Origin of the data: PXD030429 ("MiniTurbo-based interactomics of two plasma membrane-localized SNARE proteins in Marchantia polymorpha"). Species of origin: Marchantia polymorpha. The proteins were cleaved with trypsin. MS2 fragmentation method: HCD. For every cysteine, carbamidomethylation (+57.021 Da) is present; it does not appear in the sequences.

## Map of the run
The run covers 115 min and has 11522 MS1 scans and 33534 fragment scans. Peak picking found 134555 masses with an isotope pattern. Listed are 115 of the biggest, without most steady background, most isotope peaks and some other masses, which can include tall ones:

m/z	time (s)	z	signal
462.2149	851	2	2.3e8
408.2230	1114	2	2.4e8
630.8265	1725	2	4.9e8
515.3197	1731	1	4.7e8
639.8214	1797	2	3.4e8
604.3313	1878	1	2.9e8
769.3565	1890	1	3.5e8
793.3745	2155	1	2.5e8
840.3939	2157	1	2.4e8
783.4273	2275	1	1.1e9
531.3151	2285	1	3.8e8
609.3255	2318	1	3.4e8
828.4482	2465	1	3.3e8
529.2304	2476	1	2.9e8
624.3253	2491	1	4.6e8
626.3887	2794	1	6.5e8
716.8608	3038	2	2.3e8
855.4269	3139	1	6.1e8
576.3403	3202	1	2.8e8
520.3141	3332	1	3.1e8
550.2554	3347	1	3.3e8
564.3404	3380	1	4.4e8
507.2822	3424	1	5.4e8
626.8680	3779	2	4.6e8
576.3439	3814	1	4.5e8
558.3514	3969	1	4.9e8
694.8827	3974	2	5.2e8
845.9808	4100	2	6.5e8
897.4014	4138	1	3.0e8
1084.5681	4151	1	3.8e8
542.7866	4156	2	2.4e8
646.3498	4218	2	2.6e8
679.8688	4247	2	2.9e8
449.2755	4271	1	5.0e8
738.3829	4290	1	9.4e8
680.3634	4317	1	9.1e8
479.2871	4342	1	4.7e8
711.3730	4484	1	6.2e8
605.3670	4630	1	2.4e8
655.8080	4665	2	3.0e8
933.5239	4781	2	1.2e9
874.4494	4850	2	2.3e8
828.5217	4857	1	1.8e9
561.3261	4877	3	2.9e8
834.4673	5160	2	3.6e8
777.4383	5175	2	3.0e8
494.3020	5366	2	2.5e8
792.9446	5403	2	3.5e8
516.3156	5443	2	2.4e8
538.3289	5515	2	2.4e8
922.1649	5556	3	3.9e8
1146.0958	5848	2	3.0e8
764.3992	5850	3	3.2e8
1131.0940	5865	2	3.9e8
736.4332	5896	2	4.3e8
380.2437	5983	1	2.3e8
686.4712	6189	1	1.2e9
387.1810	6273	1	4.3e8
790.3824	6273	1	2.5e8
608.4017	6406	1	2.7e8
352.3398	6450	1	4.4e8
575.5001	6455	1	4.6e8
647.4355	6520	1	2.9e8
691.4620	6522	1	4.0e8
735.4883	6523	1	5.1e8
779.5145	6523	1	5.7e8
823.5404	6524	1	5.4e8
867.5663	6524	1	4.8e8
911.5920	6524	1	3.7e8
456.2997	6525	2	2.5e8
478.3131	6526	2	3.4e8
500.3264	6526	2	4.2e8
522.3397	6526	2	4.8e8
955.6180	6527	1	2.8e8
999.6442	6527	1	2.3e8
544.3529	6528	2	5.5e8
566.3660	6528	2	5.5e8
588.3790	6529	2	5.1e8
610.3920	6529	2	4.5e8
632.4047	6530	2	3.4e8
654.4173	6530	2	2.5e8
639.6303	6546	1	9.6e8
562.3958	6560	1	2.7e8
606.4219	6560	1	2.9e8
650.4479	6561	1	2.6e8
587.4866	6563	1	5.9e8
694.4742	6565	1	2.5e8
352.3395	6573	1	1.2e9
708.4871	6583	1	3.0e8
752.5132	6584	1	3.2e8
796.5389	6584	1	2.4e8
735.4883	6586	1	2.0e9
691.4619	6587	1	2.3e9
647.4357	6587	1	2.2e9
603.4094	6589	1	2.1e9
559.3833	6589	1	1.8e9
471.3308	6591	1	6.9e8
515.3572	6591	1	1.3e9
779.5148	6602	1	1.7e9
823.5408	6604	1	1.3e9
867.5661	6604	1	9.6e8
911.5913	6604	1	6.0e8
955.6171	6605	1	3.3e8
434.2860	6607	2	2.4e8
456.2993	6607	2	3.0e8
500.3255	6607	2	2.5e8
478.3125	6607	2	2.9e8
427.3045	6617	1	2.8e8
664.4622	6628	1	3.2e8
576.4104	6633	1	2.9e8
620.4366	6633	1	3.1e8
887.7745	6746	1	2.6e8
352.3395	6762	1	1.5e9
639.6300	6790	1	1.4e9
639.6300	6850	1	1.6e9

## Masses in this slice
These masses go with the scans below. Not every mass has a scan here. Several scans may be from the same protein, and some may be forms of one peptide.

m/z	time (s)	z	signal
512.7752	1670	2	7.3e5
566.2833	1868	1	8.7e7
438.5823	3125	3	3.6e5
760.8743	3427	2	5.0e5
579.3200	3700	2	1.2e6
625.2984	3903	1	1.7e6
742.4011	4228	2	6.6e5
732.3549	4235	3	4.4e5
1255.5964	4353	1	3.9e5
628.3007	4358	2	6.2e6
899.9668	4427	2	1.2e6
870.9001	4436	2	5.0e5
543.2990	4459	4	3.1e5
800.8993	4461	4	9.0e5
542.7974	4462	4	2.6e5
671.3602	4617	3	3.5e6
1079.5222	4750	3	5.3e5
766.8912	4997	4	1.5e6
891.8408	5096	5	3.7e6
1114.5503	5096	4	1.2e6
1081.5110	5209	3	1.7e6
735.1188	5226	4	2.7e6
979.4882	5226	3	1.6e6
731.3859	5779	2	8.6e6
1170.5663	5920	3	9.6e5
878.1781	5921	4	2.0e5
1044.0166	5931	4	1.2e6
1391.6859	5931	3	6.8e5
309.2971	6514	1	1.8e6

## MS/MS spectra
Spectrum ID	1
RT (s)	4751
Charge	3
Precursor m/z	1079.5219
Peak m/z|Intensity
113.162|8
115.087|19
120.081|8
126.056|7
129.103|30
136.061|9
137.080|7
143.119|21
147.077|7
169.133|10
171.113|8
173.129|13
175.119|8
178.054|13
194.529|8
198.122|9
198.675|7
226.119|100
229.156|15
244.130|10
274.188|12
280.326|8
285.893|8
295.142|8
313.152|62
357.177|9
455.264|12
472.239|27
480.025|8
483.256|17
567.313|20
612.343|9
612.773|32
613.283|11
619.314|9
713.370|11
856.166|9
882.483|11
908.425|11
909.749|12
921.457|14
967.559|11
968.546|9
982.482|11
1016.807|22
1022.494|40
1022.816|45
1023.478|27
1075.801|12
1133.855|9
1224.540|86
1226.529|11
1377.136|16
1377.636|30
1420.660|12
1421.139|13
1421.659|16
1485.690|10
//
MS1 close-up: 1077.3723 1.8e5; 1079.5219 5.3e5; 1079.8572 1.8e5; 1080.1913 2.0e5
Peak annotations: y(1)+ +R = 175.12 | y(2)+ +V = 274.19 | y(5)+ +ESE = 619.31 | y(10)+ = 1224.54 | y(10)++ = 612.77 | y(25)++ = 1377.14 | y(26)++ +S = 1420.66 | b(2)+ +GL = 171.11 | b(5)+ +PQS = 483.26 | a(2)+ = 143.12 | a(5)+ = 455.26 | internal-PQS-H2O = 295.14 | internal-PQS = 313.15 | y(25)++ iso1 = 1377.64
Best hit: GLPQSPLGSSIDSEKVSSEIPSYEEESEVR as its M+1 isotope, 0.60

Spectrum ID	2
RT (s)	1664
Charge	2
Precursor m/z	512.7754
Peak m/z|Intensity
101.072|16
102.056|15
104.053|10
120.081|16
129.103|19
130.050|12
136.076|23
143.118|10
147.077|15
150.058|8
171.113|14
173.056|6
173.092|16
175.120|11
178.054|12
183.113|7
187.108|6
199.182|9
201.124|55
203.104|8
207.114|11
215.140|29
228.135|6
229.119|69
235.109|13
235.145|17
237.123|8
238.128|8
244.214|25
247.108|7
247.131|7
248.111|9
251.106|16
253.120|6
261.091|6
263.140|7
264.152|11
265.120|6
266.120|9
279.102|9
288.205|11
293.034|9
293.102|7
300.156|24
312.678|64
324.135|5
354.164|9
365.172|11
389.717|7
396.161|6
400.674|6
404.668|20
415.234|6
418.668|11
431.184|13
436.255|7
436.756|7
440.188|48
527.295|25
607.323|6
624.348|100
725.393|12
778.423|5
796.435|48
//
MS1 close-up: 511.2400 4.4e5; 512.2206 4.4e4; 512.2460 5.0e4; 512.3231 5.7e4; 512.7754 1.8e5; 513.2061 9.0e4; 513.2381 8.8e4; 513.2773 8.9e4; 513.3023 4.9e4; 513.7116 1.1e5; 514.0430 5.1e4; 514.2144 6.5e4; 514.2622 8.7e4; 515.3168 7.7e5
Peak annotations: y(1)+ +R = 175.12 | y(5)+ = 527.30 | y(5)++ = 264.15 | y(6)+ +P = 624.35 | y(6)++ = 312.68 | y(7)+ +T = 725.39 | y(8)+ +A = 796.44 | b(2)+ +VE = 229.12 | b(3)+ +A = 300.16 | y(6)-NH3+ = 607.32 | y(8)-H2O+ = 778.42 | y(8)-H2O++ = 389.72 | a(2)+ = 201.12 | internal-AT = 173.09 | immonium E = 102.06
Best hit: VEATPPSAPR, 0.99

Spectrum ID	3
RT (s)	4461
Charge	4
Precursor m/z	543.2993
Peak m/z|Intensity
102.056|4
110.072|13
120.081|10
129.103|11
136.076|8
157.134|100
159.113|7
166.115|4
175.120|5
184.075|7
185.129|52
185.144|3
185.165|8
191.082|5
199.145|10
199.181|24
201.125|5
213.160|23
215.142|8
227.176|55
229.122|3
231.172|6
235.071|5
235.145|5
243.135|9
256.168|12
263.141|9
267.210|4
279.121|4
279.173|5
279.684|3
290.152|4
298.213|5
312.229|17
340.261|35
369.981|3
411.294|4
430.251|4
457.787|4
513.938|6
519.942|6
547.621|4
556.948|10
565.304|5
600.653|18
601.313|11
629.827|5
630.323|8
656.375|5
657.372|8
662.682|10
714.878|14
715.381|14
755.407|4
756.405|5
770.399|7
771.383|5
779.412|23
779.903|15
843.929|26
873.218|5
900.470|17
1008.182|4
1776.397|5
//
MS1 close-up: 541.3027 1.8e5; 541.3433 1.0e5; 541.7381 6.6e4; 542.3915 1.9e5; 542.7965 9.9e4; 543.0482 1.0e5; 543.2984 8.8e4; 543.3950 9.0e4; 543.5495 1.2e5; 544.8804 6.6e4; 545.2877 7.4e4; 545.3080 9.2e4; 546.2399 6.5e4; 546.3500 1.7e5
Peak annotations: y(1)+ +R = 175.12 | y(2)++ +R = 166.12 | y(10)++ = 565.30 | y(11)++ +E = 629.83 | y(13)++ +GI = 714.88 | y(14)++ +E = 779.41 | y(14)+++ = 519.94 | y(15)++ +E = 843.93 | y(16)++ +L = 900.47 | y(16)+++ = 600.65 | b(2)+ +AI = 185.13 | b(3)+ +A = 256.17 | y(7)-H2O+ = 770.40 | y(7)-NH3+ = 771.38 | a(2)+ = 157.13 | internal-IL-CO = 199.18 | internal-LE-CO = 215.14 | internal-IL = 227.18 | internal-LE = 243.14 | internal-IAI = 298.21 | immonium E = 102.06 | y(13)++ iso1 = 715.38
Best hit: AIAILEEGIEKNVAAEGERR as its M+2 isotope, 0.99

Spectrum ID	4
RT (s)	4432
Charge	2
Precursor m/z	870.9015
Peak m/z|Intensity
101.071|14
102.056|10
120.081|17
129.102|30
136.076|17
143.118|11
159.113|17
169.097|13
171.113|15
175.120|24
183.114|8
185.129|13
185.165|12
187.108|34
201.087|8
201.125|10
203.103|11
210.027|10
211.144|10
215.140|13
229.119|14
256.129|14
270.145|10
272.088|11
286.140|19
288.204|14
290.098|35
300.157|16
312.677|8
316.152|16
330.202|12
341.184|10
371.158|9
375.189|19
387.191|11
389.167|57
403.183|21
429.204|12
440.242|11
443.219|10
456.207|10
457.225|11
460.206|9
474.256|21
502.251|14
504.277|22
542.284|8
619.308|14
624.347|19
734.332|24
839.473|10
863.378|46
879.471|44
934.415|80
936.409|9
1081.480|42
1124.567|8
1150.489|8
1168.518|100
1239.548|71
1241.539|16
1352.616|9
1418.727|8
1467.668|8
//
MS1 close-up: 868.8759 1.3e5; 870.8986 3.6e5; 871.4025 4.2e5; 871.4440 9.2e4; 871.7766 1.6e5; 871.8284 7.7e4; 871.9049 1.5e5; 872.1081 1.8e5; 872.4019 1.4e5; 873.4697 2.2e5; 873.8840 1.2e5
Peak annotations: y(1)+ +R = 175.12 | y(2)+ +L = 288.20 | y(4)+ +SE = 504.28 | y(5)+ +D = 619.31 | y(6)+ +D = 734.33 | y(7)+ +E = 863.38 | y(8)+ +A = 934.42 | y(9)+ +F = 1081.48 | y(10)+ +S = 1168.52 | y(11)+ +A = 1239.55 | y(12)+ +I = 1352.62 | y(13)+ +D = 1467.67 | b(2)+ +VS = 187.11 | b(4)+ +SD = 389.17 | b(5)+ +I = 502.25 | y(10)-H2O+ = 1150.49 | b(2)-H2O+ = 169.10 | b(3)-H2O+ = 256.13 | b(4)-H2O+ = 371.16 | a(2)+ = 159.11 | a(5)+ = 474.26 | internal-IA = 185.13 | internal-AE = 201.09 | internal-DI-CO = 201.13 | internal-DI = 229.12 | internal-SSD-H2O = 272.09 | internal-SSD = 290.10 | internal-DIA = 300.16 | internal-SDI = 316.15 | internal-SDIA = 387.19 | internal-SSDI = 403.18 | immonium E = 102.06 | immonium F = 120.08
Best hit: VSSDIASFAEDDSELR, 0.99

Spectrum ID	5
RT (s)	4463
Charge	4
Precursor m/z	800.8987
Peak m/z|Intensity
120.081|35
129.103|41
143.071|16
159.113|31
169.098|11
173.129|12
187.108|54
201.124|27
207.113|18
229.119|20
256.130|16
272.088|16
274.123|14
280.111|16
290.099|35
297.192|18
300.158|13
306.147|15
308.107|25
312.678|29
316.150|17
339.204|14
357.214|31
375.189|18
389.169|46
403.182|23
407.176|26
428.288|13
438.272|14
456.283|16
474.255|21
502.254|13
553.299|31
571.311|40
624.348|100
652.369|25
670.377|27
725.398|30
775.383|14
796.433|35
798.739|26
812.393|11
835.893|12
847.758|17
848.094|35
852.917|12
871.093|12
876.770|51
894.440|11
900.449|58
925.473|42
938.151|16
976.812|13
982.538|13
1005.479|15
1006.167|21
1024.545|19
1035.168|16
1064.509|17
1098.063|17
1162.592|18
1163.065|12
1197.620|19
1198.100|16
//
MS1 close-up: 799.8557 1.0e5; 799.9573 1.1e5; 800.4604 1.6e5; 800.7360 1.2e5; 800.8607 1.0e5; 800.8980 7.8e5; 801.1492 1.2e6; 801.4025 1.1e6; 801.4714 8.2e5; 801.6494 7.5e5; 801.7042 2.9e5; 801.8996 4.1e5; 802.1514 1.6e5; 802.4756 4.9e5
Against scan 4, the neutral mass is about 1459.78 Da heavier. Shared peaks include that scan's b(2)+, b(4)+ and b(5)+.
Peak annotations: y(6)+ = 624.35 | y(6)++ = 312.68 | y(7)+ +T = 725.40 | y(8)+ +A = 796.43 | y(9)+ +E = 925.47 | y(10)+ +V = 1024.55 | y(19)++ = 982.54 | y(23)++ = 1197.62 | y(23)+++ = 798.74 | y(24)+++ +F = 847.76 | y(25)+++ +S = 876.77 | y(26)+++ +A = 900.45 | y(27)+++ +I = 938.15 | b(2)+ +VS = 187.11 | b(4)+ +SD = 389.17 | b(5)+ +I = 502.25 | y(4)-NH3++ = 207.11 | b(2)-H2O+ = 169.10 | b(3)-H2O+ = 256.13 | a(2)+ = 159.11 | a(5)+ = 474.26 | internal-DI-CO = 201.12 | internal-DI = 229.12 | internal-SSD-H2O = 272.09 | internal-SSD = 290.10 | internal-PAK = 297.19 | internal-DIA = 300.16 | internal-ASF = 306.15 | internal-SDI = 316.15 | internal-KVE-H2O = 339.20 | internal-KVE = 357.21 | internal-SSDI = 403.18 | immonium F = 120.08 | y(24)+++ iso1 = 848.09
Best hit: VSSDIASFAEDDSELRASPAKVEATPPSAPR, 0.90

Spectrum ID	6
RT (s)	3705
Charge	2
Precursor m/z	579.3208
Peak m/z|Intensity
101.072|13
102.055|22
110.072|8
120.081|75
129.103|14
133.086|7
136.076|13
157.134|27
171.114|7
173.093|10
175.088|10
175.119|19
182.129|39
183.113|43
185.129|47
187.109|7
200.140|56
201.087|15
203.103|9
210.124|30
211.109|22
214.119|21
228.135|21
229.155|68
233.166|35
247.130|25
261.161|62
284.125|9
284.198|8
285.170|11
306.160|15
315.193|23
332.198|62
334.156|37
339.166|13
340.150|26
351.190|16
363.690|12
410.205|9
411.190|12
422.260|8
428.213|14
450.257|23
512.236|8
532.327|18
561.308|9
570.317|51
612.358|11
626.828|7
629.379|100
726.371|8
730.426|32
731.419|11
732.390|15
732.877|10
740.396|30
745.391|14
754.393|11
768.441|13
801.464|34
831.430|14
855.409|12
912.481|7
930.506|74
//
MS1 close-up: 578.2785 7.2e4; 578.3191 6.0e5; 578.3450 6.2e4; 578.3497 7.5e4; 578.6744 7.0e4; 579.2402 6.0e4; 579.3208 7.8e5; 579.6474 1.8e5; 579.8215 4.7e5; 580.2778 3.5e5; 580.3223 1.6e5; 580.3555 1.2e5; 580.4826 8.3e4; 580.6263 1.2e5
Peak annotations: y(1)+ +R = 175.12 | y(4)+ +PIF = 532.33 | y(5)+ +P = 629.38 | y(5)++ = 315.19 | y(6)+ +T = 730.43 | y(7)+ +A = 801.46 | y(8)+ +E = 930.51 | b(2)+ +QV = 228.14 | b(4)+ +EA = 428.21 | y(5)-NH3+ = 612.36 | b(2)-H2O+ = 210.12 | b(2)-NH3+ = 211.11 | b(3)-H2O+ = 339.17 | b(3)-NH3+ = 340.15 | b(4)-H2O+ = 410.21 | b(4)-NH3+ = 411.19 | b(5)-NH3+ = 512.24 | a(1)+ = 101.07 | a(2)+ = 200.14 | precursor-H2O++ = 570.32 | internal-AT = 173.09 | internal-EA = 201.09 | internal-IF-CO = 233.17 | internal-IF = 261.16 | immonium E = 102.06 | immonium F = 120.08
Best hit: QVEATPPIFR, 0.99

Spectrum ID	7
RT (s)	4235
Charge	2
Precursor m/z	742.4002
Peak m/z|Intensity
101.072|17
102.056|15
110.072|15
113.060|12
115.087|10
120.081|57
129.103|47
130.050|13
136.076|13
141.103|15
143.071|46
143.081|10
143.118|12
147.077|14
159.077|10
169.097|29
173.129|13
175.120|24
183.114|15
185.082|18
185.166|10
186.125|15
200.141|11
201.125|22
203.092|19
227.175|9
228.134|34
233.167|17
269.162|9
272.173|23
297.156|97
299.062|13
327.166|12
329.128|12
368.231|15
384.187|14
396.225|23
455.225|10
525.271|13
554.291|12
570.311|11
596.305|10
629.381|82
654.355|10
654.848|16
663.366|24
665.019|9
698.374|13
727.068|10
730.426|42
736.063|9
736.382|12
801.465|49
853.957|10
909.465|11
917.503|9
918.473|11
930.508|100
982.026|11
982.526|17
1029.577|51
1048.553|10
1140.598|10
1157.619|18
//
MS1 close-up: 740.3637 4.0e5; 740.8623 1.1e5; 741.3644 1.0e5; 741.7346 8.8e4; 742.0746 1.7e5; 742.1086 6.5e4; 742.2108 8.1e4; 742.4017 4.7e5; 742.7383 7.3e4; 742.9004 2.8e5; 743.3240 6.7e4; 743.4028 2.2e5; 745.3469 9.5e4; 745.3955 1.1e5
Relative to scan 6, this peptide measures about 326.16 Da heavier. The peaks in common include scan 6's y(1)+, y(5)+, y(6)+, y(7)+ and y(8)+. Shifted by that mass: scan 6's b(2)+ to 554.29 (b(6)+ here).
Peak annotations: y(1)+ +R = 175.12 | y(5)+ = 629.38 | y(6)+ +T = 730.43 | y(7)+ +A = 801.47 | y(8)+ +E = 930.51 | y(9)+ +V = 1029.58 | y(10)+ +Q = 1157.62 | y(12)++ +PA = 663.37 | b(2)+ +AS = 159.08 | b(4)+ +PA = 327.17 | b(5)+ +Q = 455.23 | b(6)+ +V = 554.29 | y(10)-NH3+ = 1140.60 | y(10)-H2O++ = 570.31 | y(12)-H2O++ = 654.36 | y(12)-NH3++ = 654.85 | y(13)-NH3++ = 698.37 | a(3)+ = 228.13 | internal-PA-CO = 141.10 | internal-PA = 169.10 | internal-PAQ = 297.16 | internal-SPAQ = 384.19 | internal-PAQV = 396.23 | internal-PAQVE = 525.27 | internal-PAQVEA = 596.31 | immonium Q = 101.07 | immonium E = 102.06 | immonium F = 120.08
Best hit: ASPAQVEATPPIFR, 0.99

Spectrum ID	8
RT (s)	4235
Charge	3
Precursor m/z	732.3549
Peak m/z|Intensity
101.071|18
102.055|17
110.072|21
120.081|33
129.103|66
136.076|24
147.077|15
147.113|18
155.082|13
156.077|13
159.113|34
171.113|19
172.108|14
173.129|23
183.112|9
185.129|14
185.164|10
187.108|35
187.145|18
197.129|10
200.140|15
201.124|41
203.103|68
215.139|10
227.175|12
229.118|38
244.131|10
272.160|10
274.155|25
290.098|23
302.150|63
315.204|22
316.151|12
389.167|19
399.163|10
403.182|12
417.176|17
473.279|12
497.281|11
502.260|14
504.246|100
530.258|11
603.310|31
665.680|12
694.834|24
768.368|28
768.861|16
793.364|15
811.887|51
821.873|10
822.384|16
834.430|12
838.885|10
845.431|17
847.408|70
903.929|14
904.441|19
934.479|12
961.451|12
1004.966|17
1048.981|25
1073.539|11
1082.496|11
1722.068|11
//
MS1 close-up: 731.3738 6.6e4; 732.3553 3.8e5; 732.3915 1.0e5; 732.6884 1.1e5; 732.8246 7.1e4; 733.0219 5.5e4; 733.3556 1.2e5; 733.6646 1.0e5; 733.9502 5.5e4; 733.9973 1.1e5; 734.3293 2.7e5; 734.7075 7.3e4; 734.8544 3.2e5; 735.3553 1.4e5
Compared with scan 4, the neutral mass is about 454.25 Da heavier. The peaks in common include that scan's b(2)+, b(4)+ and b(5)+. Moved by the same mass: that scan's y(5)+ to 1073.54 (y(10)+ here).
Peak annotations: y(1)+ +K = 147.11 | y(3)+ +PA = 315.20 | y(5)+ +AS = 473.28 | y(10)+ = 1073.54 | y(13)++ +AED = 694.83 | y(14)++ +F = 768.37 | y(15)++ +S = 811.89 | y(16)++ +A = 847.41 | y(18)++ +DI = 961.45 | y(19)++ +S = 1004.97 | b(2)+ +VS = 187.11 | b(4)+ +SD = 389.17 | b(5)+ +I = 502.26 | y(1)-H2O+ = 129.10 | y(2)-H2O+ = 200.14 | y(2)-NH3+ = 201.12 | y(16)-NH3++ = 838.89 | a(2)+ = 159.11 | internal-IAS = 272.16 | internal-SSD = 290.10 | internal-SDI = 316.15 | internal-SSDI = 403.18 | immonium E = 102.06 | immonium F = 120.08
Best hit: VSSDIASFAEDDSELRASPAK, 0.99

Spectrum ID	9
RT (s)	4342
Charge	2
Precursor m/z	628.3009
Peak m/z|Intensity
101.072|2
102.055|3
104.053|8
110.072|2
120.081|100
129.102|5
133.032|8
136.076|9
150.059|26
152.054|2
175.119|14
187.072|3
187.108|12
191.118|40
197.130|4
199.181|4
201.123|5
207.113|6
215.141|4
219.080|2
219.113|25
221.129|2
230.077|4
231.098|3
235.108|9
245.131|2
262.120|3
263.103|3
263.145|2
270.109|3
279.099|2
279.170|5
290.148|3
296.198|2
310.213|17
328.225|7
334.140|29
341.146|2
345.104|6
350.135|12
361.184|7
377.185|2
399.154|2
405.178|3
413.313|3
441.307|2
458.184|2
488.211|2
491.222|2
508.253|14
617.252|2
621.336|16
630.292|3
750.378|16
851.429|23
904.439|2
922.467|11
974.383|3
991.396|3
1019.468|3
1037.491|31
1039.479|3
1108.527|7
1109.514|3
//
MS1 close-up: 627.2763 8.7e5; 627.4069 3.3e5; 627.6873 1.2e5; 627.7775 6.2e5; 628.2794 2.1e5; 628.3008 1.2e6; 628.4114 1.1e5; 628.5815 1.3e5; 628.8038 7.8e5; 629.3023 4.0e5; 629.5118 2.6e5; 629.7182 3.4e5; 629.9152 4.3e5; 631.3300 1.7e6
Peak annotations: y(1)+ +R = 175.12 | y(2)+ +D = 290.15 | y(3)+ +A = 361.18 | y(4)+ +F = 508.25 | y(5)+ +I = 621.34 | y(6)+ +E = 750.38 | y(7)+ +T = 851.43 | y(8)+ +A = 922.47 | y(9)+ +D = 1037.49 | y(10)+ +A = 1108.53 | b(2)+ +FA = 219.11 | b(3)+ +D = 334.14 | b(4)+ +A = 405.18 | y(4)-NH3+ = 491.22 | b(5)-H2O+ = 488.21 | b(6)-H2O+ = 617.25 | a(2)+ = 191.12 | a(4)+ = 377.19 | internal-AD = 187.07 | internal-TE = 231.10 | immonium E = 102.06 | immonium F = 120.08
Best hit: FADATEIFADR, 0.99

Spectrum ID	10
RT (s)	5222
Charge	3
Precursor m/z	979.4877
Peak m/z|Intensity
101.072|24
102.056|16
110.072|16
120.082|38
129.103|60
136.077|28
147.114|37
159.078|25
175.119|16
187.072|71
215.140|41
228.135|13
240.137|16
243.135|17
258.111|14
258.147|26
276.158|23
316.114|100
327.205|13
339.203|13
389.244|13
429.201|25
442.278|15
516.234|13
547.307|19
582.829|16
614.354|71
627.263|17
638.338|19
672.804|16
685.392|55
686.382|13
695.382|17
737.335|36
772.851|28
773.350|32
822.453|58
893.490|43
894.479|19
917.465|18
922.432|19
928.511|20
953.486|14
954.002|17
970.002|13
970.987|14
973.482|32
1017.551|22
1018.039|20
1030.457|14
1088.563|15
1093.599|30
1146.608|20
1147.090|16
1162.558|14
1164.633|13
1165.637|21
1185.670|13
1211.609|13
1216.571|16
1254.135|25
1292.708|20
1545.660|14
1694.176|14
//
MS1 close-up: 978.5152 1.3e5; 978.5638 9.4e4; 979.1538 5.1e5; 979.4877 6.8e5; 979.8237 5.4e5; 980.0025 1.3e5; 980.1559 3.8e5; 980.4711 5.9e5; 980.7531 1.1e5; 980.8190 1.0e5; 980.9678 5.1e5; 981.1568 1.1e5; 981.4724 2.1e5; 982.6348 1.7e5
Peak annotations: y(1)+ +K = 147.11 | y(2)+ +E = 276.16 | y(3)+ +L = 389.24 | y(5)+ +PQ = 614.35 | y(6)+ +A = 685.39 | y(7)+ +H = 822.45 | y(8)+ +A = 893.49 | y(10)+ +SL = 1093.60 | y(10)++ = 547.31 | y(11)+ +A = 1164.63 | y(11)++ = 582.83 | y(12)+ +Q = 1292.71 | y(17)++ = 953.49 | y(18)++ +K = 1017.55 | y(22)++ = 1254.14 | b(2)+ +DA = 187.07 | b(3)+ +E = 316.11 | b(4)+ +L = 429.20 | b(5)+ +S = 516.23 | b(10)+ = 1216.57 | b(11)++ +Q = 672.80 | b(12)++ +E = 737.34 | b(13)++ +A = 772.85 | y(1)-H2O+ = 129.10 | y(2)-H2O+ = 258.15 | y(12)-NH3++ = 638.34 | b(6)-H2O+ = 627.26 | a(2)+ = 159.08 | precursor-NH3+++ = 973.48 | internal-EL-CO = 215.14 | internal-VQ = 228.14 | internal-EL = 243.14 | internal-EQ = 258.11 | internal-PQL = 339.20 | immonium Q = 101.07 | immonium E = 102.06 | immonium H = 110.07 | b(13)++ iso1 = 773.35 | y(11)+ iso1 = 1165.64
Best hit: DAELSEEQKWQEAVQASLAHAPQLEK as its M+1 isotope, 0.99

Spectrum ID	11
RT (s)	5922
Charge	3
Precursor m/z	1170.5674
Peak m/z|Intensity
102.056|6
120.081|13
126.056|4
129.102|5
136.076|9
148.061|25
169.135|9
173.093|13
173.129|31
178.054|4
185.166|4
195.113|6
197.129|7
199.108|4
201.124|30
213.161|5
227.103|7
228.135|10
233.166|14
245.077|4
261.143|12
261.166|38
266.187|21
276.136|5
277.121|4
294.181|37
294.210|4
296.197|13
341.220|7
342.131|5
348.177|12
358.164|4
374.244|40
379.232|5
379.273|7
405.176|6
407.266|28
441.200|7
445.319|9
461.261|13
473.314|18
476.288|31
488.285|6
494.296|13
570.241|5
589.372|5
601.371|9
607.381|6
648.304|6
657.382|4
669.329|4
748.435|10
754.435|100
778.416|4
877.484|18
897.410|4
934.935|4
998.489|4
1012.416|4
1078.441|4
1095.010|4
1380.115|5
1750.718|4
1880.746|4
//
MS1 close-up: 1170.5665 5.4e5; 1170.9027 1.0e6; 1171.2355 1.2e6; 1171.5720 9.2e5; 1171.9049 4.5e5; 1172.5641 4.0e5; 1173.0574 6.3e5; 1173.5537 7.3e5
Peak annotations: y(1)+ +E = 148.06 | y(2)+ +L = 261.14 | y(3)+ +S = 348.18 | y(4)+ +L = 461.26 | y(6)+ +PV = 657.38 | y(7)+ +P = 754.44 | b(3)+ +LFL = 374.24 | b(4)+ +V = 473.31 | b(5)+ +Q = 601.37 | b(6)+ +F = 748.44 | b(7)+ +E = 877.48 | a(2)+ = 233.17 | a(4)+ = 445.32 | internal-PPV = 294.18 | internal-LVQ = 341.22 | internal-DEP = 342.13 | internal-IDE = 358.16 | internal-QFE = 405.18 | internal-PPVL = 407.27 | internal-PDID = 441.20 | internal-FLVQ = 488.29 | internal-PPVLS = 494.30 | internal-PDIDE = 570.24 | internal-PPVLSL = 607.38 | immonium E = 102.06 | immonium F = 120.08 | immonium Y = 136.08
Best hit: LFLVQFEPEYAMEDFGRNPDIDEPPVLSLE, 0.90

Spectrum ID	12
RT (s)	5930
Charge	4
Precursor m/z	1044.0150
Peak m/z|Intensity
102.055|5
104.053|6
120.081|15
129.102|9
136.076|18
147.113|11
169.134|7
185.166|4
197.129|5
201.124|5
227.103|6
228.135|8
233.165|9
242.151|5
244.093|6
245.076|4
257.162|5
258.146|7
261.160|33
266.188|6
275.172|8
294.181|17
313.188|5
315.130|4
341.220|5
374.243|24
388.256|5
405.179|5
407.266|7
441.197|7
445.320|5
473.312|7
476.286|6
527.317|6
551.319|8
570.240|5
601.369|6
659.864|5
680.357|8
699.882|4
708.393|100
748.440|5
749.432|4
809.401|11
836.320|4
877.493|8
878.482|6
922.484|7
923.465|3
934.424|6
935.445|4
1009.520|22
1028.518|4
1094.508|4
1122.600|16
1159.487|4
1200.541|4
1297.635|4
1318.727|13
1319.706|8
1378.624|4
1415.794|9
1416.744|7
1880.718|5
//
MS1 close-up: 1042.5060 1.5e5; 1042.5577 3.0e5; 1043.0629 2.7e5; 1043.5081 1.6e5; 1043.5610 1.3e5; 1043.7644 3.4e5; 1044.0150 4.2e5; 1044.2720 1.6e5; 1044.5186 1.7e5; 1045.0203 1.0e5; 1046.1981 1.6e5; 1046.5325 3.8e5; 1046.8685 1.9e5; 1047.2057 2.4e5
Peak annotations: y(1)+ +K = 147.11 | y(2)+ +Q = 275.17 | y(3)+ +L = 388.26 | y(4)+ +Y = 551.32 | y(5)+ +E = 680.36 | y(6)+ +E = 809.40 | y(7)+ +L = 922.48 | y(8)+ +S = 1009.52 | y(9)+ +L = 1122.60 | y(11)+ +PV = 1318.73 | y(11)++ = 659.86 | y(12)+ +P = 1415.79 | y(12)++ = 708.39 | b(2)+ +LF = 261.16 | b(3)+ +L = 374.24 | b(4)+ +V = 473.31 | b(5)+ +Q = 601.37 | b(6)+ +F = 748.44 | b(7)+ +E = 877.49 | b(23)++ = 1378.62 | y(1)-H2O+ = 129.10 | y(2)-H2O+ = 257.16 | y(2)-NH3+ = 258.15 | y(12)-NH3++ = 699.88 | a(2)+ = 233.17 | a(4)+ = 445.32 | internal-PV-CO = 169.13 | internal-PV = 197.13 | internal-LS = 201.12 | internal-EP = 227.10 | internal-VQ = 228.14 | internal-LQ = 242.15 | internal-ED = 245.08 | internal-PPV = 294.18 | internal-LVQ = 341.22 | internal-QFE = 405.18 | internal-PPVL = 407.27 | internal-PDID = 441.20 | internal-PDIDE = 570.24 | immonium E = 102.06 | immonium M = 104.05 | immonium F = 120.08 | immonium Y = 136.08
Best hit: LFLVQFEPEYAMEDFGRNPDIDEPPVLSLEEYLQK as its M+2 isotope, 0.95

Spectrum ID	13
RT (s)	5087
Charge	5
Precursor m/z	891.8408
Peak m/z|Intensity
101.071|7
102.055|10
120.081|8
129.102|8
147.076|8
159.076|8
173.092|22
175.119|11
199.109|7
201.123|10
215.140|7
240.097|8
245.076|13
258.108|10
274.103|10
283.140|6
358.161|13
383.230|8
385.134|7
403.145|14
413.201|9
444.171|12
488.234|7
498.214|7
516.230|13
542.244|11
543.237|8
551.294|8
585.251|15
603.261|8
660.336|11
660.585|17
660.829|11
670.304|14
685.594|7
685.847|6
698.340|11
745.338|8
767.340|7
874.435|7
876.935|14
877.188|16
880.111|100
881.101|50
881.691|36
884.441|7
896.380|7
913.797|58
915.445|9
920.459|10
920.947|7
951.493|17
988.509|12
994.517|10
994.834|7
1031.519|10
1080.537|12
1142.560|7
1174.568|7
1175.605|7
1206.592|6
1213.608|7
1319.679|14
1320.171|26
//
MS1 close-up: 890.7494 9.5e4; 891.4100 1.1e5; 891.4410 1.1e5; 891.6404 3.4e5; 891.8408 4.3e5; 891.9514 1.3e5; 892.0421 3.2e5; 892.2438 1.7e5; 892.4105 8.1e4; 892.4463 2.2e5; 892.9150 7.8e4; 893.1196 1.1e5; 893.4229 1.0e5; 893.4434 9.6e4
Peak annotations: y(1)+ +R = 175.12 | y(9)++ = 551.29 | y(22)+++ = 880.11 | y(23)+++ +T = 913.80 | y(24)+++ +L = 951.49 | b(2)+ +SA = 159.08 | b(3)+ +D = 274.10 | b(4)+ +E = 403.15 | b(5)+ +L = 516.23 | b(6)+ +S = 603.26 | y(10)-NH3+ = 1213.61 | b(4)-H2O+ = 385.13 | b(5)-H2O+ = 498.21 | b(6)-H2O+ = 585.25 | b(7)-H2O+ = 698.34 | a(5)+ = 488.23 | internal-DEL = 358.16 | internal-EPSV = 413.20 | internal-PSVEE = 542.24 | internal-PSVEEQ = 670.30 | immonium Q = 101.07 | immonium E = 102.06 | immonium F = 120.08
Best hit: SADELSLSEPSVEEQLTPEQEAELLRLDNESAFKENLHR as its M+2 isotope, 0.85

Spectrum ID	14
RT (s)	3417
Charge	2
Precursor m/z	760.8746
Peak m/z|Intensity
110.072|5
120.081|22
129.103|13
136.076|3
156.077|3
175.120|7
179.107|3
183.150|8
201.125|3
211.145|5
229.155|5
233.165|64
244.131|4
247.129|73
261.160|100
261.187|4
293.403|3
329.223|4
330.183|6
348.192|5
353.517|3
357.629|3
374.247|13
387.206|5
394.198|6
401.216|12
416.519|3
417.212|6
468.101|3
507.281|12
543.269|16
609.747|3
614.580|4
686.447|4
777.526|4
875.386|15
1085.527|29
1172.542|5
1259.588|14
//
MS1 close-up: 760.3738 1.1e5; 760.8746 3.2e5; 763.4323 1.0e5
Peak annotations: y(1)+ +R = 175.12 | y(3)+ +PE = 401.22 | y(8)+ = 875.39 | y(10)+ +PL = 1085.53 | y(10)++ = 543.27 | y(11)+ +S = 1172.54 | y(12)+ +S = 1259.59 | b(2)+ +IF = 261.16 | b(3)+ +S = 348.19 | b(3)-H2O+ = 330.18 | b(4)-H2O+ = 417.21 | a(2)+ = 233.17 | internal-PL-CO = 183.15 | internal-PL = 211.15 | immonium F = 120.08
Best hit: IFSSPLGNSSEPER as its M+1 isotope, 0.90

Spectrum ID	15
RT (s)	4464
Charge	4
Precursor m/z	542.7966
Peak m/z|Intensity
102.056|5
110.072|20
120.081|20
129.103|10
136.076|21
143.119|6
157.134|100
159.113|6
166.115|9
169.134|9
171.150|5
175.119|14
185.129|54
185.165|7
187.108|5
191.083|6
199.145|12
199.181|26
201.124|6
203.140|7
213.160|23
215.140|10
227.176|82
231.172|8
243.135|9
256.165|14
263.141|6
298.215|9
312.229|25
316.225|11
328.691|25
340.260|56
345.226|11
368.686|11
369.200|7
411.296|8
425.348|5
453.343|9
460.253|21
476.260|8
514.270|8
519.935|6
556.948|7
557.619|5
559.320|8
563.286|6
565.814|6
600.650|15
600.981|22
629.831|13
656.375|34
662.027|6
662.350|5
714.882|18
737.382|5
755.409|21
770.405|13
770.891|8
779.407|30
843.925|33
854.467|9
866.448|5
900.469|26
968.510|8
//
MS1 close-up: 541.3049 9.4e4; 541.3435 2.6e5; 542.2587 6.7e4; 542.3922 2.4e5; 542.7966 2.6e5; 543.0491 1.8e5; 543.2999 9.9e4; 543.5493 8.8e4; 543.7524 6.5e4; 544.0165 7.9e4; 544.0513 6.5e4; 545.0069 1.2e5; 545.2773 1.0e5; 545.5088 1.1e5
Peak annotations: y(1)+ +R = 175.12 | y(2)++ +R = 166.12 | y(11)++ = 629.83 | y(13)++ +GI = 714.88 | y(14)++ +E = 779.41 | y(14)+++ = 519.94 | y(15)++ +E = 843.93 | y(16)++ +L = 900.47 | y(16)+++ = 600.65 | y(18)+++ +AI = 662.03 | b(2)+ +AI = 185.13 | b(3)+ +A = 256.17 | y(7)-H2O+ = 770.41 | y(14)-NH3++ = 770.89 | a(2)+ = 157.13 | internal-IAI = 298.22 | internal-IAIL = 411.30 | immonium E = 102.06 | y(16)+++ iso1 = 600.98
Best hit: AIAILEEGIEKNVAAEGERR, 0.90

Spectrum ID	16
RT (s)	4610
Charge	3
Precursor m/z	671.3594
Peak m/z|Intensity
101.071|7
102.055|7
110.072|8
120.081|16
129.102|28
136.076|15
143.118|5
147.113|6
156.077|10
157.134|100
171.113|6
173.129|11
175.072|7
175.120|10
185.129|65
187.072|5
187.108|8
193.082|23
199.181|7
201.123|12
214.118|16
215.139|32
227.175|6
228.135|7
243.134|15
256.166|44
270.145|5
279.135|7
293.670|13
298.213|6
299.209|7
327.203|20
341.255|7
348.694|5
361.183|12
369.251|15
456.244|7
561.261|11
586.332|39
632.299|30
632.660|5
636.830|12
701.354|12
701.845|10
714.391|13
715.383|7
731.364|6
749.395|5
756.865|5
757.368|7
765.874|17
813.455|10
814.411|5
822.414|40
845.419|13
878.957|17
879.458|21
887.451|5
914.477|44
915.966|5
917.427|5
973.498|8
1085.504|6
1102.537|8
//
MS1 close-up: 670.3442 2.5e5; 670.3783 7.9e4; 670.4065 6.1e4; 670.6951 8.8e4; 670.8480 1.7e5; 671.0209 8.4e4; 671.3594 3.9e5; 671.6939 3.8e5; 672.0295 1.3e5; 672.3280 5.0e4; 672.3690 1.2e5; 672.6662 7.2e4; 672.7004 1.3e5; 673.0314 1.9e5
Compared with scan 15, the neutral mass is about 156.10 Da lighter. The peaks in common include that scan's b(2)+, b(3)+ and y(1)+. Shifted by that mass, divided by the ion's charge: scan 15's y(13)++ to 636.83 (y(12)++ here), y(14)++ to 701.35 (y(13)++ here), y(15)++ to 765.87 (y(14)++ here), y(16)++ to 822.41 (y(15)++ here).
Peak annotations: y(1)+ +R = 175.12 | y(3)+ +GE = 361.18 | y(5)+ +AE = 561.26 | y(6)+ +A = 632.30 | y(7)+ +V = 731.36 | y(8)+ +N = 845.42 | y(9)+ +K = 973.50 | y(12)++ +GIE = 636.83 | y(13)++ +E = 701.35 | y(14)++ +E = 765.87 | y(15)++ +L = 822.41 | y(16)++ +I = 878.96 | y(17)++ +A = 914.48 | b(2)+ +AI = 185.13 | b(3)+ +A = 256.17 | b(4)+ +I = 369.25 | y(14)-H2O++ = 756.87 | y(14)-NH3++ = 757.37 | a(2)+ = 157.13 | a(4)+ = 341.26 | internal-GI-CO = 143.12 | internal-GI = 171.11 | internal-EG = 187.07 | internal-IL-CO = 199.18 | internal-NV = 214.12 | internal-LE-CO = 215.14 | internal-IL = 227.18 | internal-LE = 243.13 | internal-IAI = 298.21 | immonium E = 102.06 | y(16)++ iso1 = 879.46
Best hit: AIAILEEGIEKNVAAEGER, 0.99

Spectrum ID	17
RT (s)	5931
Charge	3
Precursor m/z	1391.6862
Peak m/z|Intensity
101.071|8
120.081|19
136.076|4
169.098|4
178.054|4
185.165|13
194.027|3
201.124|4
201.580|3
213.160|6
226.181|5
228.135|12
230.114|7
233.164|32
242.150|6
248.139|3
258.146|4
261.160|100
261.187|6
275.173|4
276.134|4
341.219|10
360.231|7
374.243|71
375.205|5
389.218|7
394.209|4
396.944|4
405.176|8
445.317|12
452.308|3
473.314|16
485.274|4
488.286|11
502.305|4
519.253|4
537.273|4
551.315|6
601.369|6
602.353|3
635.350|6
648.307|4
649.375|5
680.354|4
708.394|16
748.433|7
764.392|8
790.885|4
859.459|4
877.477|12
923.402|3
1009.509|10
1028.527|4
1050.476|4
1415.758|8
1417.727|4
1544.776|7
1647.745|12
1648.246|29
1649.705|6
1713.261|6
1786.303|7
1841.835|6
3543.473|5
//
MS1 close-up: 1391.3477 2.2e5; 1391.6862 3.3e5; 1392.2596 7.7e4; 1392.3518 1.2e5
Peak annotations: y(2)+ +QK = 275.17 | y(4)+ +YL = 551.32 | y(5)+ +E = 680.35 | y(8)+ +SLE = 1009.51 | y(12)+ = 1415.76 | y(12)++ = 708.39 | b(2)+ +LF = 261.16 | b(3)+ +L = 374.24 | b(4)+ +V = 473.31 | b(5)+ +Q = 601.37 | b(6)+ +F = 748.43 | b(7)+ +E = 877.48 | y(2)-NH3+ = 258.15 | y(13)-NH3++ = 764.39 | b(7)-H2O+ = 859.46 | b(15)-H2O+ = 1841.84 | a(2)+ = 233.16 | a(4)+ = 445.32 | internal-LV-CO = 185.17 | internal-LS = 201.12 | internal-LV = 213.16 | internal-VQ = 228.14 | internal-LQ = 242.15 | internal-QF-CO = 248.14 | internal-QF = 276.13 | internal-LVQ = 341.22 | internal-QFE = 405.18 | internal-FLVQ = 488.29 | immonium Q = 101.07 | immonium F = 120.08 | immonium Y = 136.08
Best hit: LFLVQFEPEYAMEDFGRNPDIDEPPVLSLEEYLQK as its M+2 isotope, 0.75 or LFLVQFEPEYAMEDFGRN[+0.9840]PDIDEPPVLSLEEYLQK as its M+1 isotope, 0.15

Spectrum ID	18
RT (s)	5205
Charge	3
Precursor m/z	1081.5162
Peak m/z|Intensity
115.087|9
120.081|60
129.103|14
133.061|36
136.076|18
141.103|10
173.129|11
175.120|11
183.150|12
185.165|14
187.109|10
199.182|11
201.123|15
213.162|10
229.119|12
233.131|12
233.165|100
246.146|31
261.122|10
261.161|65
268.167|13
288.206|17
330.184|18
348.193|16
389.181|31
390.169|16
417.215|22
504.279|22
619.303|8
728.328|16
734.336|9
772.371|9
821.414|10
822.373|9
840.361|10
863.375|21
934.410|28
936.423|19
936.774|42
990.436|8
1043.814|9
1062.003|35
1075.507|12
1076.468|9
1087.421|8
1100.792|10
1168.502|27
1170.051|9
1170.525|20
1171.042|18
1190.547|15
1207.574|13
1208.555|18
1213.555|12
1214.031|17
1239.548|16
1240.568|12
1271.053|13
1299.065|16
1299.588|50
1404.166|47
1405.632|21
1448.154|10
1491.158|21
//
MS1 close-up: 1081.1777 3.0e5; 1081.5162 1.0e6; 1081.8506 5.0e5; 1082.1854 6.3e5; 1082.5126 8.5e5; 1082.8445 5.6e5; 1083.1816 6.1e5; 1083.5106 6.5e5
Peak annotations: y(1)+ +R = 175.12 | y(2)+ +L = 288.21 | y(4)+ +SE = 504.28 | y(5)+ +D = 619.30 | y(6)+ +D = 734.34 | y(7)+ +E = 863.38 | y(8)+ +A = 934.41 | y(10)+ +SF = 1168.50 | y(11)+ +A = 1239.55 | y(19)++ = 1062.00 | y(21)++ +SE = 1170.05 | y(22)++ +S = 1213.56 | y(24)++ +GN = 1299.07 | y(26)++ +PL = 1404.17 | y(28)++ +SS = 1491.16 | b(2)+ +IF = 261.16 | b(3)+ +S = 348.19 | b(3)-H2O+ = 330.18 | b(4)-H2O+ = 417.22 | a(2)+ = 233.17 | precursor-NH3+++ = 1075.51 | internal-VS = 187.11 | internal-DI-CO = 201.12 | internal-DI = 229.12 | internal-PLG = 268.17 | immonium F = 120.08
Best hit: IFSSPLGNSSEPERVSSDIASFAEDDSELR as its M+1 isotope, 0.65 or IFSSPLGN[+0.9840]SSEPERVSSDIASFAEDDSELR, 0.30

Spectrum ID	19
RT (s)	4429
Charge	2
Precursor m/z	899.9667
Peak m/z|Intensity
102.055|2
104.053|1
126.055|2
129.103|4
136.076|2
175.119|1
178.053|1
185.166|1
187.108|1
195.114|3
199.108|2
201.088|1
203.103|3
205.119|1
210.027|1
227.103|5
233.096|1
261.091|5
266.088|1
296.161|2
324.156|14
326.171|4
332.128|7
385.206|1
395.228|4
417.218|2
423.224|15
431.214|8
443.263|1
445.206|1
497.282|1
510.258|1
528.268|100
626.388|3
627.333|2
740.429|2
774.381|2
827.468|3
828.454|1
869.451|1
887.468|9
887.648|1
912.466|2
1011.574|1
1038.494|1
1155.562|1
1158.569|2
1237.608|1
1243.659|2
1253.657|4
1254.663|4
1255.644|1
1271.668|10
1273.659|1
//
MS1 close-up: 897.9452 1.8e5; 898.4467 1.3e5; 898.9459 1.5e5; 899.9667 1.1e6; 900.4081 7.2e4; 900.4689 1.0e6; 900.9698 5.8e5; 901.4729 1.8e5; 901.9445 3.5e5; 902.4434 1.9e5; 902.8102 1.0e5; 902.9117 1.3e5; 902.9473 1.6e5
Peak annotations: y(2)+ +VS = 205.12 | y(4)+ +PE = 431.21 | y(5)+ +P = 528.27 | y(6)+ +V = 627.33 | y(9)+ +PTS = 912.47 | b(2)+ +ME = 261.09 | b(3)+ +A = 332.13 | b(7)+ = 774.38 | b(8)+ +L = 887.47 | b(12)+ = 1271.67 | y(2)-H2O+ = 187.11 | y(5)-H2O+ = 510.26 | b(8)-H2O+ = 869.45 | b(12)-H2O+ = 1253.66 | a(2)+ = 233.10 | internal-PP = 195.11 | internal-PT = 199.11 | internal-EA = 201.09 | internal-PE = 227.10 | internal-PPE = 324.16 | internal-PEV = 326.17 | internal-PTSV = 385.21 | internal-VPPE = 423.22 | internal-ISNK = 443.26 | immonium E = 102.06 | immonium M = 104.05 | b(12)-H2O+ iso1 = 1254.66
Best hit: MEAISNKLPTSVPPEVS, 0.99

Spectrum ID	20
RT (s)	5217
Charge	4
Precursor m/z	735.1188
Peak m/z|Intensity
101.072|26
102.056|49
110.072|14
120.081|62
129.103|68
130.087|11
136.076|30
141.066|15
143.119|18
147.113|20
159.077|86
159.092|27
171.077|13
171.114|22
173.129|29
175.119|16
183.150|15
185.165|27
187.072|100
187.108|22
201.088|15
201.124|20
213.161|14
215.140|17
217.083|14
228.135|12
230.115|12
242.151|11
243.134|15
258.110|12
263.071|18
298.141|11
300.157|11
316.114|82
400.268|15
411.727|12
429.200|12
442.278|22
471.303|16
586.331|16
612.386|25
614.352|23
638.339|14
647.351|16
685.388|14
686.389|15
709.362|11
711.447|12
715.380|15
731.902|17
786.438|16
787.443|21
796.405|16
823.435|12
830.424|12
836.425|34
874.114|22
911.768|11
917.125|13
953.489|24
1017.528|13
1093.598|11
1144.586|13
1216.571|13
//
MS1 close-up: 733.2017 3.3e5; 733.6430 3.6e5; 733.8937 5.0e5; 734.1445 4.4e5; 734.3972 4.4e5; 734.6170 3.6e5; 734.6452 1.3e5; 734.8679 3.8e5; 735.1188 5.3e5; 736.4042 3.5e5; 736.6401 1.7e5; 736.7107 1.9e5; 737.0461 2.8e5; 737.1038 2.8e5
Peak annotations: y(1)+ +K = 147.11 | y(5)+ = 614.35 | y(6)+ +A = 685.39 | y(7)++ +H = 411.73 | y(10)+ +SLA = 1093.60 | y(14)++ = 731.90 | y(17)++ +WQE = 953.49 | y(18)++ +K = 1017.53 | y(22)+++ = 836.43 | y(23)+++ +L = 874.11 | y(24)+++ +E = 917.13 | b(2)+ +DA = 187.07 | b(3)+ +E = 316.11 | b(4)+ +L = 429.20 | y(1)-H2O+ = 129.10 | y(1)-NH3+ = 130.09 | y(12)-NH3++ = 638.34 | a(2)+ = 159.08 | internal-EAV = 300.16 | immonium Q = 101.07 | immonium E = 102.06 | immonium H = 110.07 | immonium W = 159.09 | y(6)+ iso1 = 686.39
Best hit: DAELSEEQKWQEAVQASLAHAPQLEK as its M+2 isotope, 0.90

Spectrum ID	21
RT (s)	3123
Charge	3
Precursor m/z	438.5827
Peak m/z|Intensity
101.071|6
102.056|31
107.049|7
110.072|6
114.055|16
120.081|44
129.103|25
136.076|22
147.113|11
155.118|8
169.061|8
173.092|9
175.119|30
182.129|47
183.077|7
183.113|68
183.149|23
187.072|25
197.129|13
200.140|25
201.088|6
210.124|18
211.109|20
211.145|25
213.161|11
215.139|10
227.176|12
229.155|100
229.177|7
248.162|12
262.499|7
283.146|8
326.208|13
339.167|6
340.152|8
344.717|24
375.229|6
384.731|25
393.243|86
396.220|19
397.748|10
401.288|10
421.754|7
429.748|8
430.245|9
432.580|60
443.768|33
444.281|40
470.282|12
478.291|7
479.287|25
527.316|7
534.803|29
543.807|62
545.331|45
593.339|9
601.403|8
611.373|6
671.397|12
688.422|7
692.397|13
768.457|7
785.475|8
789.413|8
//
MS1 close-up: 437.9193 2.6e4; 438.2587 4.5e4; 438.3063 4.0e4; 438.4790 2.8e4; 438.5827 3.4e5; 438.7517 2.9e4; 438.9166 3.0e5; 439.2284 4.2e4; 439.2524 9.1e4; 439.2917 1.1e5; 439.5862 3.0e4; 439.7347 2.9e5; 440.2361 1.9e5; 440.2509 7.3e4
Against scan 6, the neutral mass is about 156.10 Da heavier. The peaks in common include scan 6's y(1)+. Moved by the same mass, divided by the ion's charge: scan 6's y(4)+ to 688.42 (y(5)+ here), y(5)+ to 785.48 (y(6)+ here), y(5)++ to 393.24 (y(6)++ here).
Peak annotations: y(1)+ +R = 175.12 | y(3)+ +FR = 478.29 | y(5)+ +PI = 688.42 | y(5)++ = 344.72 | y(6)+ +P = 785.48 | y(6)++ = 393.24 | y(7)++ +T = 443.77 | y(8)++ +A = 479.29 | y(9)++ +E = 543.81 | y(10)++ +V = 593.34 | y(5)-NH3+ = 671.40 | y(6)-NH3+ = 768.46 | y(6)-NH3++ = 384.73 | y(8)-H2O++ = 470.28 | y(9)-H2O++ = 534.80 | b(2)-H2O+ = 210.12 | b(2)-NH3+ = 211.11 | b(3)-H2O+ = 339.17 | b(3)-NH3+ = 340.15 | a(1)+ = 101.07 | a(2)+ = 200.14 | precursor-H2O+++ = 432.58 | internal-AT = 173.09 | internal-EA-H2O = 183.08 | internal-PI-CO = 183.15 | internal-EA = 201.09 | internal-PI = 211.15 | immonium E = 102.06 | immonium F = 120.08
Best hit: QVEATPPIFRR, 0.99

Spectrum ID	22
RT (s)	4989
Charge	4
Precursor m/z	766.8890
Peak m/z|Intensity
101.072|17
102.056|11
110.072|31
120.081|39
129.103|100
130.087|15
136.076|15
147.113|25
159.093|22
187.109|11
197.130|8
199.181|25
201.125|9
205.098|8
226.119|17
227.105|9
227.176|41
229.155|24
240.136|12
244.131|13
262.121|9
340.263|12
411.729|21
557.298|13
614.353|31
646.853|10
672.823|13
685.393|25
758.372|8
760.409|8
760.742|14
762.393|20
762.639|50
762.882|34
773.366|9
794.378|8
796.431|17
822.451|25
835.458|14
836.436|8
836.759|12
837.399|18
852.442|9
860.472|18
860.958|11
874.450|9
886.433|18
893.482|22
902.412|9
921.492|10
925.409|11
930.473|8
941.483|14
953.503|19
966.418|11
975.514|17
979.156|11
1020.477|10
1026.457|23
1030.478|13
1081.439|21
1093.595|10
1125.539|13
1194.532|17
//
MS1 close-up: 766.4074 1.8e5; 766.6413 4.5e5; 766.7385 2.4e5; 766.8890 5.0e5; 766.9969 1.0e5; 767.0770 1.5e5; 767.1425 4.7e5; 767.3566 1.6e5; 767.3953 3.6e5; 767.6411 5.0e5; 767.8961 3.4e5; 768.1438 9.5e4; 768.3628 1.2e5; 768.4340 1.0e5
Peak annotations: y(1)+ +K = 147.11 | y(5)+ = 614.35 | y(6)+ +A = 685.39 | y(7)+ +H = 822.45 | y(7)++ = 411.73 | y(8)+ +A = 893.48 | y(10)+ +SL = 1093.60 | y(12)++ +QA = 646.85 | y(15)++ +EAV = 796.43 | y(16)++ +Q = 860.47 | y(17)++ +W = 953.50 | y(22)+++ = 836.44 | y(26)+++ = 979.16 | b(2)+ +KD = 244.13 | b(5)+ +AEL = 557.30 | b(7)+ +SE = 773.37 | b(8)+ +E = 902.41 | b(9)+ +Q = 1030.48 | b(11)++ +KW = 672.82 | b(15)++ = 886.43 | y(1)-H2O+ = 129.10 | y(1)-NH3+ = 130.09 | b(2)-H2O+ = 226.12 | b(2)-NH3+ = 227.11 | b(18)-H2O++ = 1020.48 | precursor-NH3++++ = 762.39 | immonium Q = 101.07 | immonium E = 102.06 | immonium H = 110.07 | immonium W = 159.09 | precursor-NH3++++ iso1 = 762.64
Best hit: KDAELSEEQKWQEAVQASLAHAPQLEK as its M+1 isotope, 0.98

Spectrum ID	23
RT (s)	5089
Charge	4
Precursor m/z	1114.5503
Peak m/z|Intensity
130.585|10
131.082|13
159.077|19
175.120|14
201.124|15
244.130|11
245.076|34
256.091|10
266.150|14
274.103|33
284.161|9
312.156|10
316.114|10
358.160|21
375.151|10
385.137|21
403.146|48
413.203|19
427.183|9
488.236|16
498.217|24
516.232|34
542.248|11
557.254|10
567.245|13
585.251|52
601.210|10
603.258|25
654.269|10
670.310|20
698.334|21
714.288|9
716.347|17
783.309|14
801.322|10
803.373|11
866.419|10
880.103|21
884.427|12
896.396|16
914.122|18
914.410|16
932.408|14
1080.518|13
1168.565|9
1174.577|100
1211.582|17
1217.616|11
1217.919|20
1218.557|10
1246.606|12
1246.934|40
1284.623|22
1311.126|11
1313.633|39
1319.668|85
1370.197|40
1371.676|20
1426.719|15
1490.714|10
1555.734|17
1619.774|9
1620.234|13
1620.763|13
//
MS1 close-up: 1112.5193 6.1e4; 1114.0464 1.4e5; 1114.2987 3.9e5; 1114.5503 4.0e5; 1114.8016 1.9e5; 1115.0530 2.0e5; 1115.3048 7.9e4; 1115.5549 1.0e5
Peak annotations: y(1)+ +R = 175.12 | y(6)+++ = 266.15 | y(22)++ = 1319.67 | y(22)+++ = 880.10 | y(23)++ +T = 1370.20 | y(24)++ +L = 1426.72 | y(27)++ +EEQ = 1619.77 | y(30)+++ +PSV = 1174.58 | y(31)+++ +E = 1217.62 | y(32)+++ +S = 1246.61 | b(2)+ +SA = 159.08 | b(3)+ +D = 274.10 | b(4)+ +E = 403.15 | b(5)+ +L = 516.23 | b(6)+ +S = 603.26 | b(7)+ +L = 716.35 | b(8)+ +S = 803.37 | b(9)+ +E = 932.41 | y(13)-NH3+ = 1555.73 | y(22)-NH3++ = 1311.13 | b(3)-H2O+ = 256.09 | b(4)-H2O+ = 385.14 | b(5)-H2O+ = 498.22 | b(6)-H2O+ = 585.25 | b(7)-H2O+ = 698.33 | b(9)-H2O+ = 914.41 | a(2)+ = 131.08 | a(4)+ = 375.15 | a(5)+ = 488.24 | internal-LS = 201.12 | internal-DE = 245.08 | internal-PSV = 284.16 | internal-ADE = 316.11 | internal-DEL = 358.16 | internal-EPSV = 413.20 | y(32)+++ iso1 = 1246.93
Best hit: SADELSLSEPSVEEQLTPEQEAELLRLDNESAFKENLHR as its M+2 isotope, 0.90

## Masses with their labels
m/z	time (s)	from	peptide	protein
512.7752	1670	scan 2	VEATPPSAPR	Uncharacterized protein (A0AAF6AM18)
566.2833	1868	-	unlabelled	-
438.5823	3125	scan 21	QVEATPPIFRR	Uncharacterized protein (A0AAF6AM18)
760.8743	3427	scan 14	IFSSPLGNSSEPER as its M+1 isotope	Uncharacterized protein (A0AAF6AM18)
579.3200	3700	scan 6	QVEATPPIFR	Uncharacterized protein (A0AAF6AM18)
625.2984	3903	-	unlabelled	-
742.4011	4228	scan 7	ASPAQVEATPPIFR	Uncharacterized protein (A0AAF6AM18)
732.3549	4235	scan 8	VSSDIASFAEDDSELRASPAK	Uncharacterized protein (A0AAF6AM18)
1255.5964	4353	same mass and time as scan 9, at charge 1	FADATEIFADR	Uncharacterized protein (A0AAF6AM18)
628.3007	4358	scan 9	FADATEIFADR	Uncharacterized protein (A0AAF6AM18)
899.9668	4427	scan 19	MEAISNKLPTSVPPEVS	Uncharacterized protein (A0AAF6AM18)
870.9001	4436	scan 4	VSSDIASFAEDDSELR	Uncharacterized protein (A0AAF6AM18)
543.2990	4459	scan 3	AIAILEEGIEKNVAAEGERR as its M+2 isotope	Uncharacterized protein (A0AAF6AM18)
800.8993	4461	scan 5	VSSDIASFAEDDSELRASPAKVEATPPSAPR	Uncharacterized protein (A0AAF6AM18)
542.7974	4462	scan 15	AIAILEEGIEKNVAAEGERR	Uncharacterized protein (A0AAF6AM18)
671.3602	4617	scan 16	AIAILEEGIEKNVAAEGER	Uncharacterized protein (A0AAF6AM18)
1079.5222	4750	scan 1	GLPQSPLGSSIDSEKVSSEIPSYEEESEVR as its M+1 isotope (uncertain)	Uncharacterized protein (A0AAF6AM18), if the peptide is right
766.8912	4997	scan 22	KDAELSEEQKWQEAVQASLAHAPQLEK as its M+1 isotope	Uncharacterized protein (A0AAF6AM18)
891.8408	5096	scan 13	SADELSLSEPSVEEQLTPEQEAELLRLDNESAFKENLHR as its M+2 isotope	Uncharacterized protein (A0AAF6AM18)
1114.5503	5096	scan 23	SADELSLSEPSVEEQLTPEQEAELLRLDNESAFKENLHR as its M+2 isotope	Uncharacterized protein (A0AAF6AM18)
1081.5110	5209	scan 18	IFSSPLGNSSEPERVSSDIASFAEDDSELR as its M+1 isotope (uncertain)	Uncharacterized protein (A0AAF6AM18)
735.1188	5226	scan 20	DAELSEEQKWQEAVQASLAHAPQLEK as its M+2 isotope	Uncharacterized protein (A0AAF6AM18)
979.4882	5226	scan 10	DAELSEEQKWQEAVQASLAHAPQLEK as its M+1 isotope	Uncharacterized protein (A0AAF6AM18)
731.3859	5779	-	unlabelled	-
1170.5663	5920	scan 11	LFLVQFEPEYAMEDFGRNPDIDEPPVLSLE	Uncharacterized protein (A0AAF6AM18)
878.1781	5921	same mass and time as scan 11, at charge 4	LFLVQFEPEYAMEDFGRNPDIDEPPVLSLE	Uncharacterized protein (A0AAF6AM18)
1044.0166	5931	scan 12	LFLVQFEPEYAMEDFGRNPDIDEPPVLSLEEYLQK as its M+2 isotope	Uncharacterized protein (A0AAF6AM18)
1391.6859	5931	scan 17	LFLVQFEPEYAMEDFGRNPDIDEPPVLSLEEYLQK as its M+2 isotope (uncertain)	Uncharacterized protein (A0AAF6AM18)
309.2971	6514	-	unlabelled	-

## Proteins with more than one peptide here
- Scans 2, 3, 4, 5, 6, 7, 8, 9, 10, 11, 12, 13, 14, 15, 16, 17, 18, 19, 20, 21, 22 and 23: 18 peptides of Uncharacterized protein (Mp_1g06120, A0AAF6AM18). These scans cover residues 205-264, 332-351, 359-369, 402-475, 483-509 and 529-545 of its 580 residues. Scan 1 may belong here too.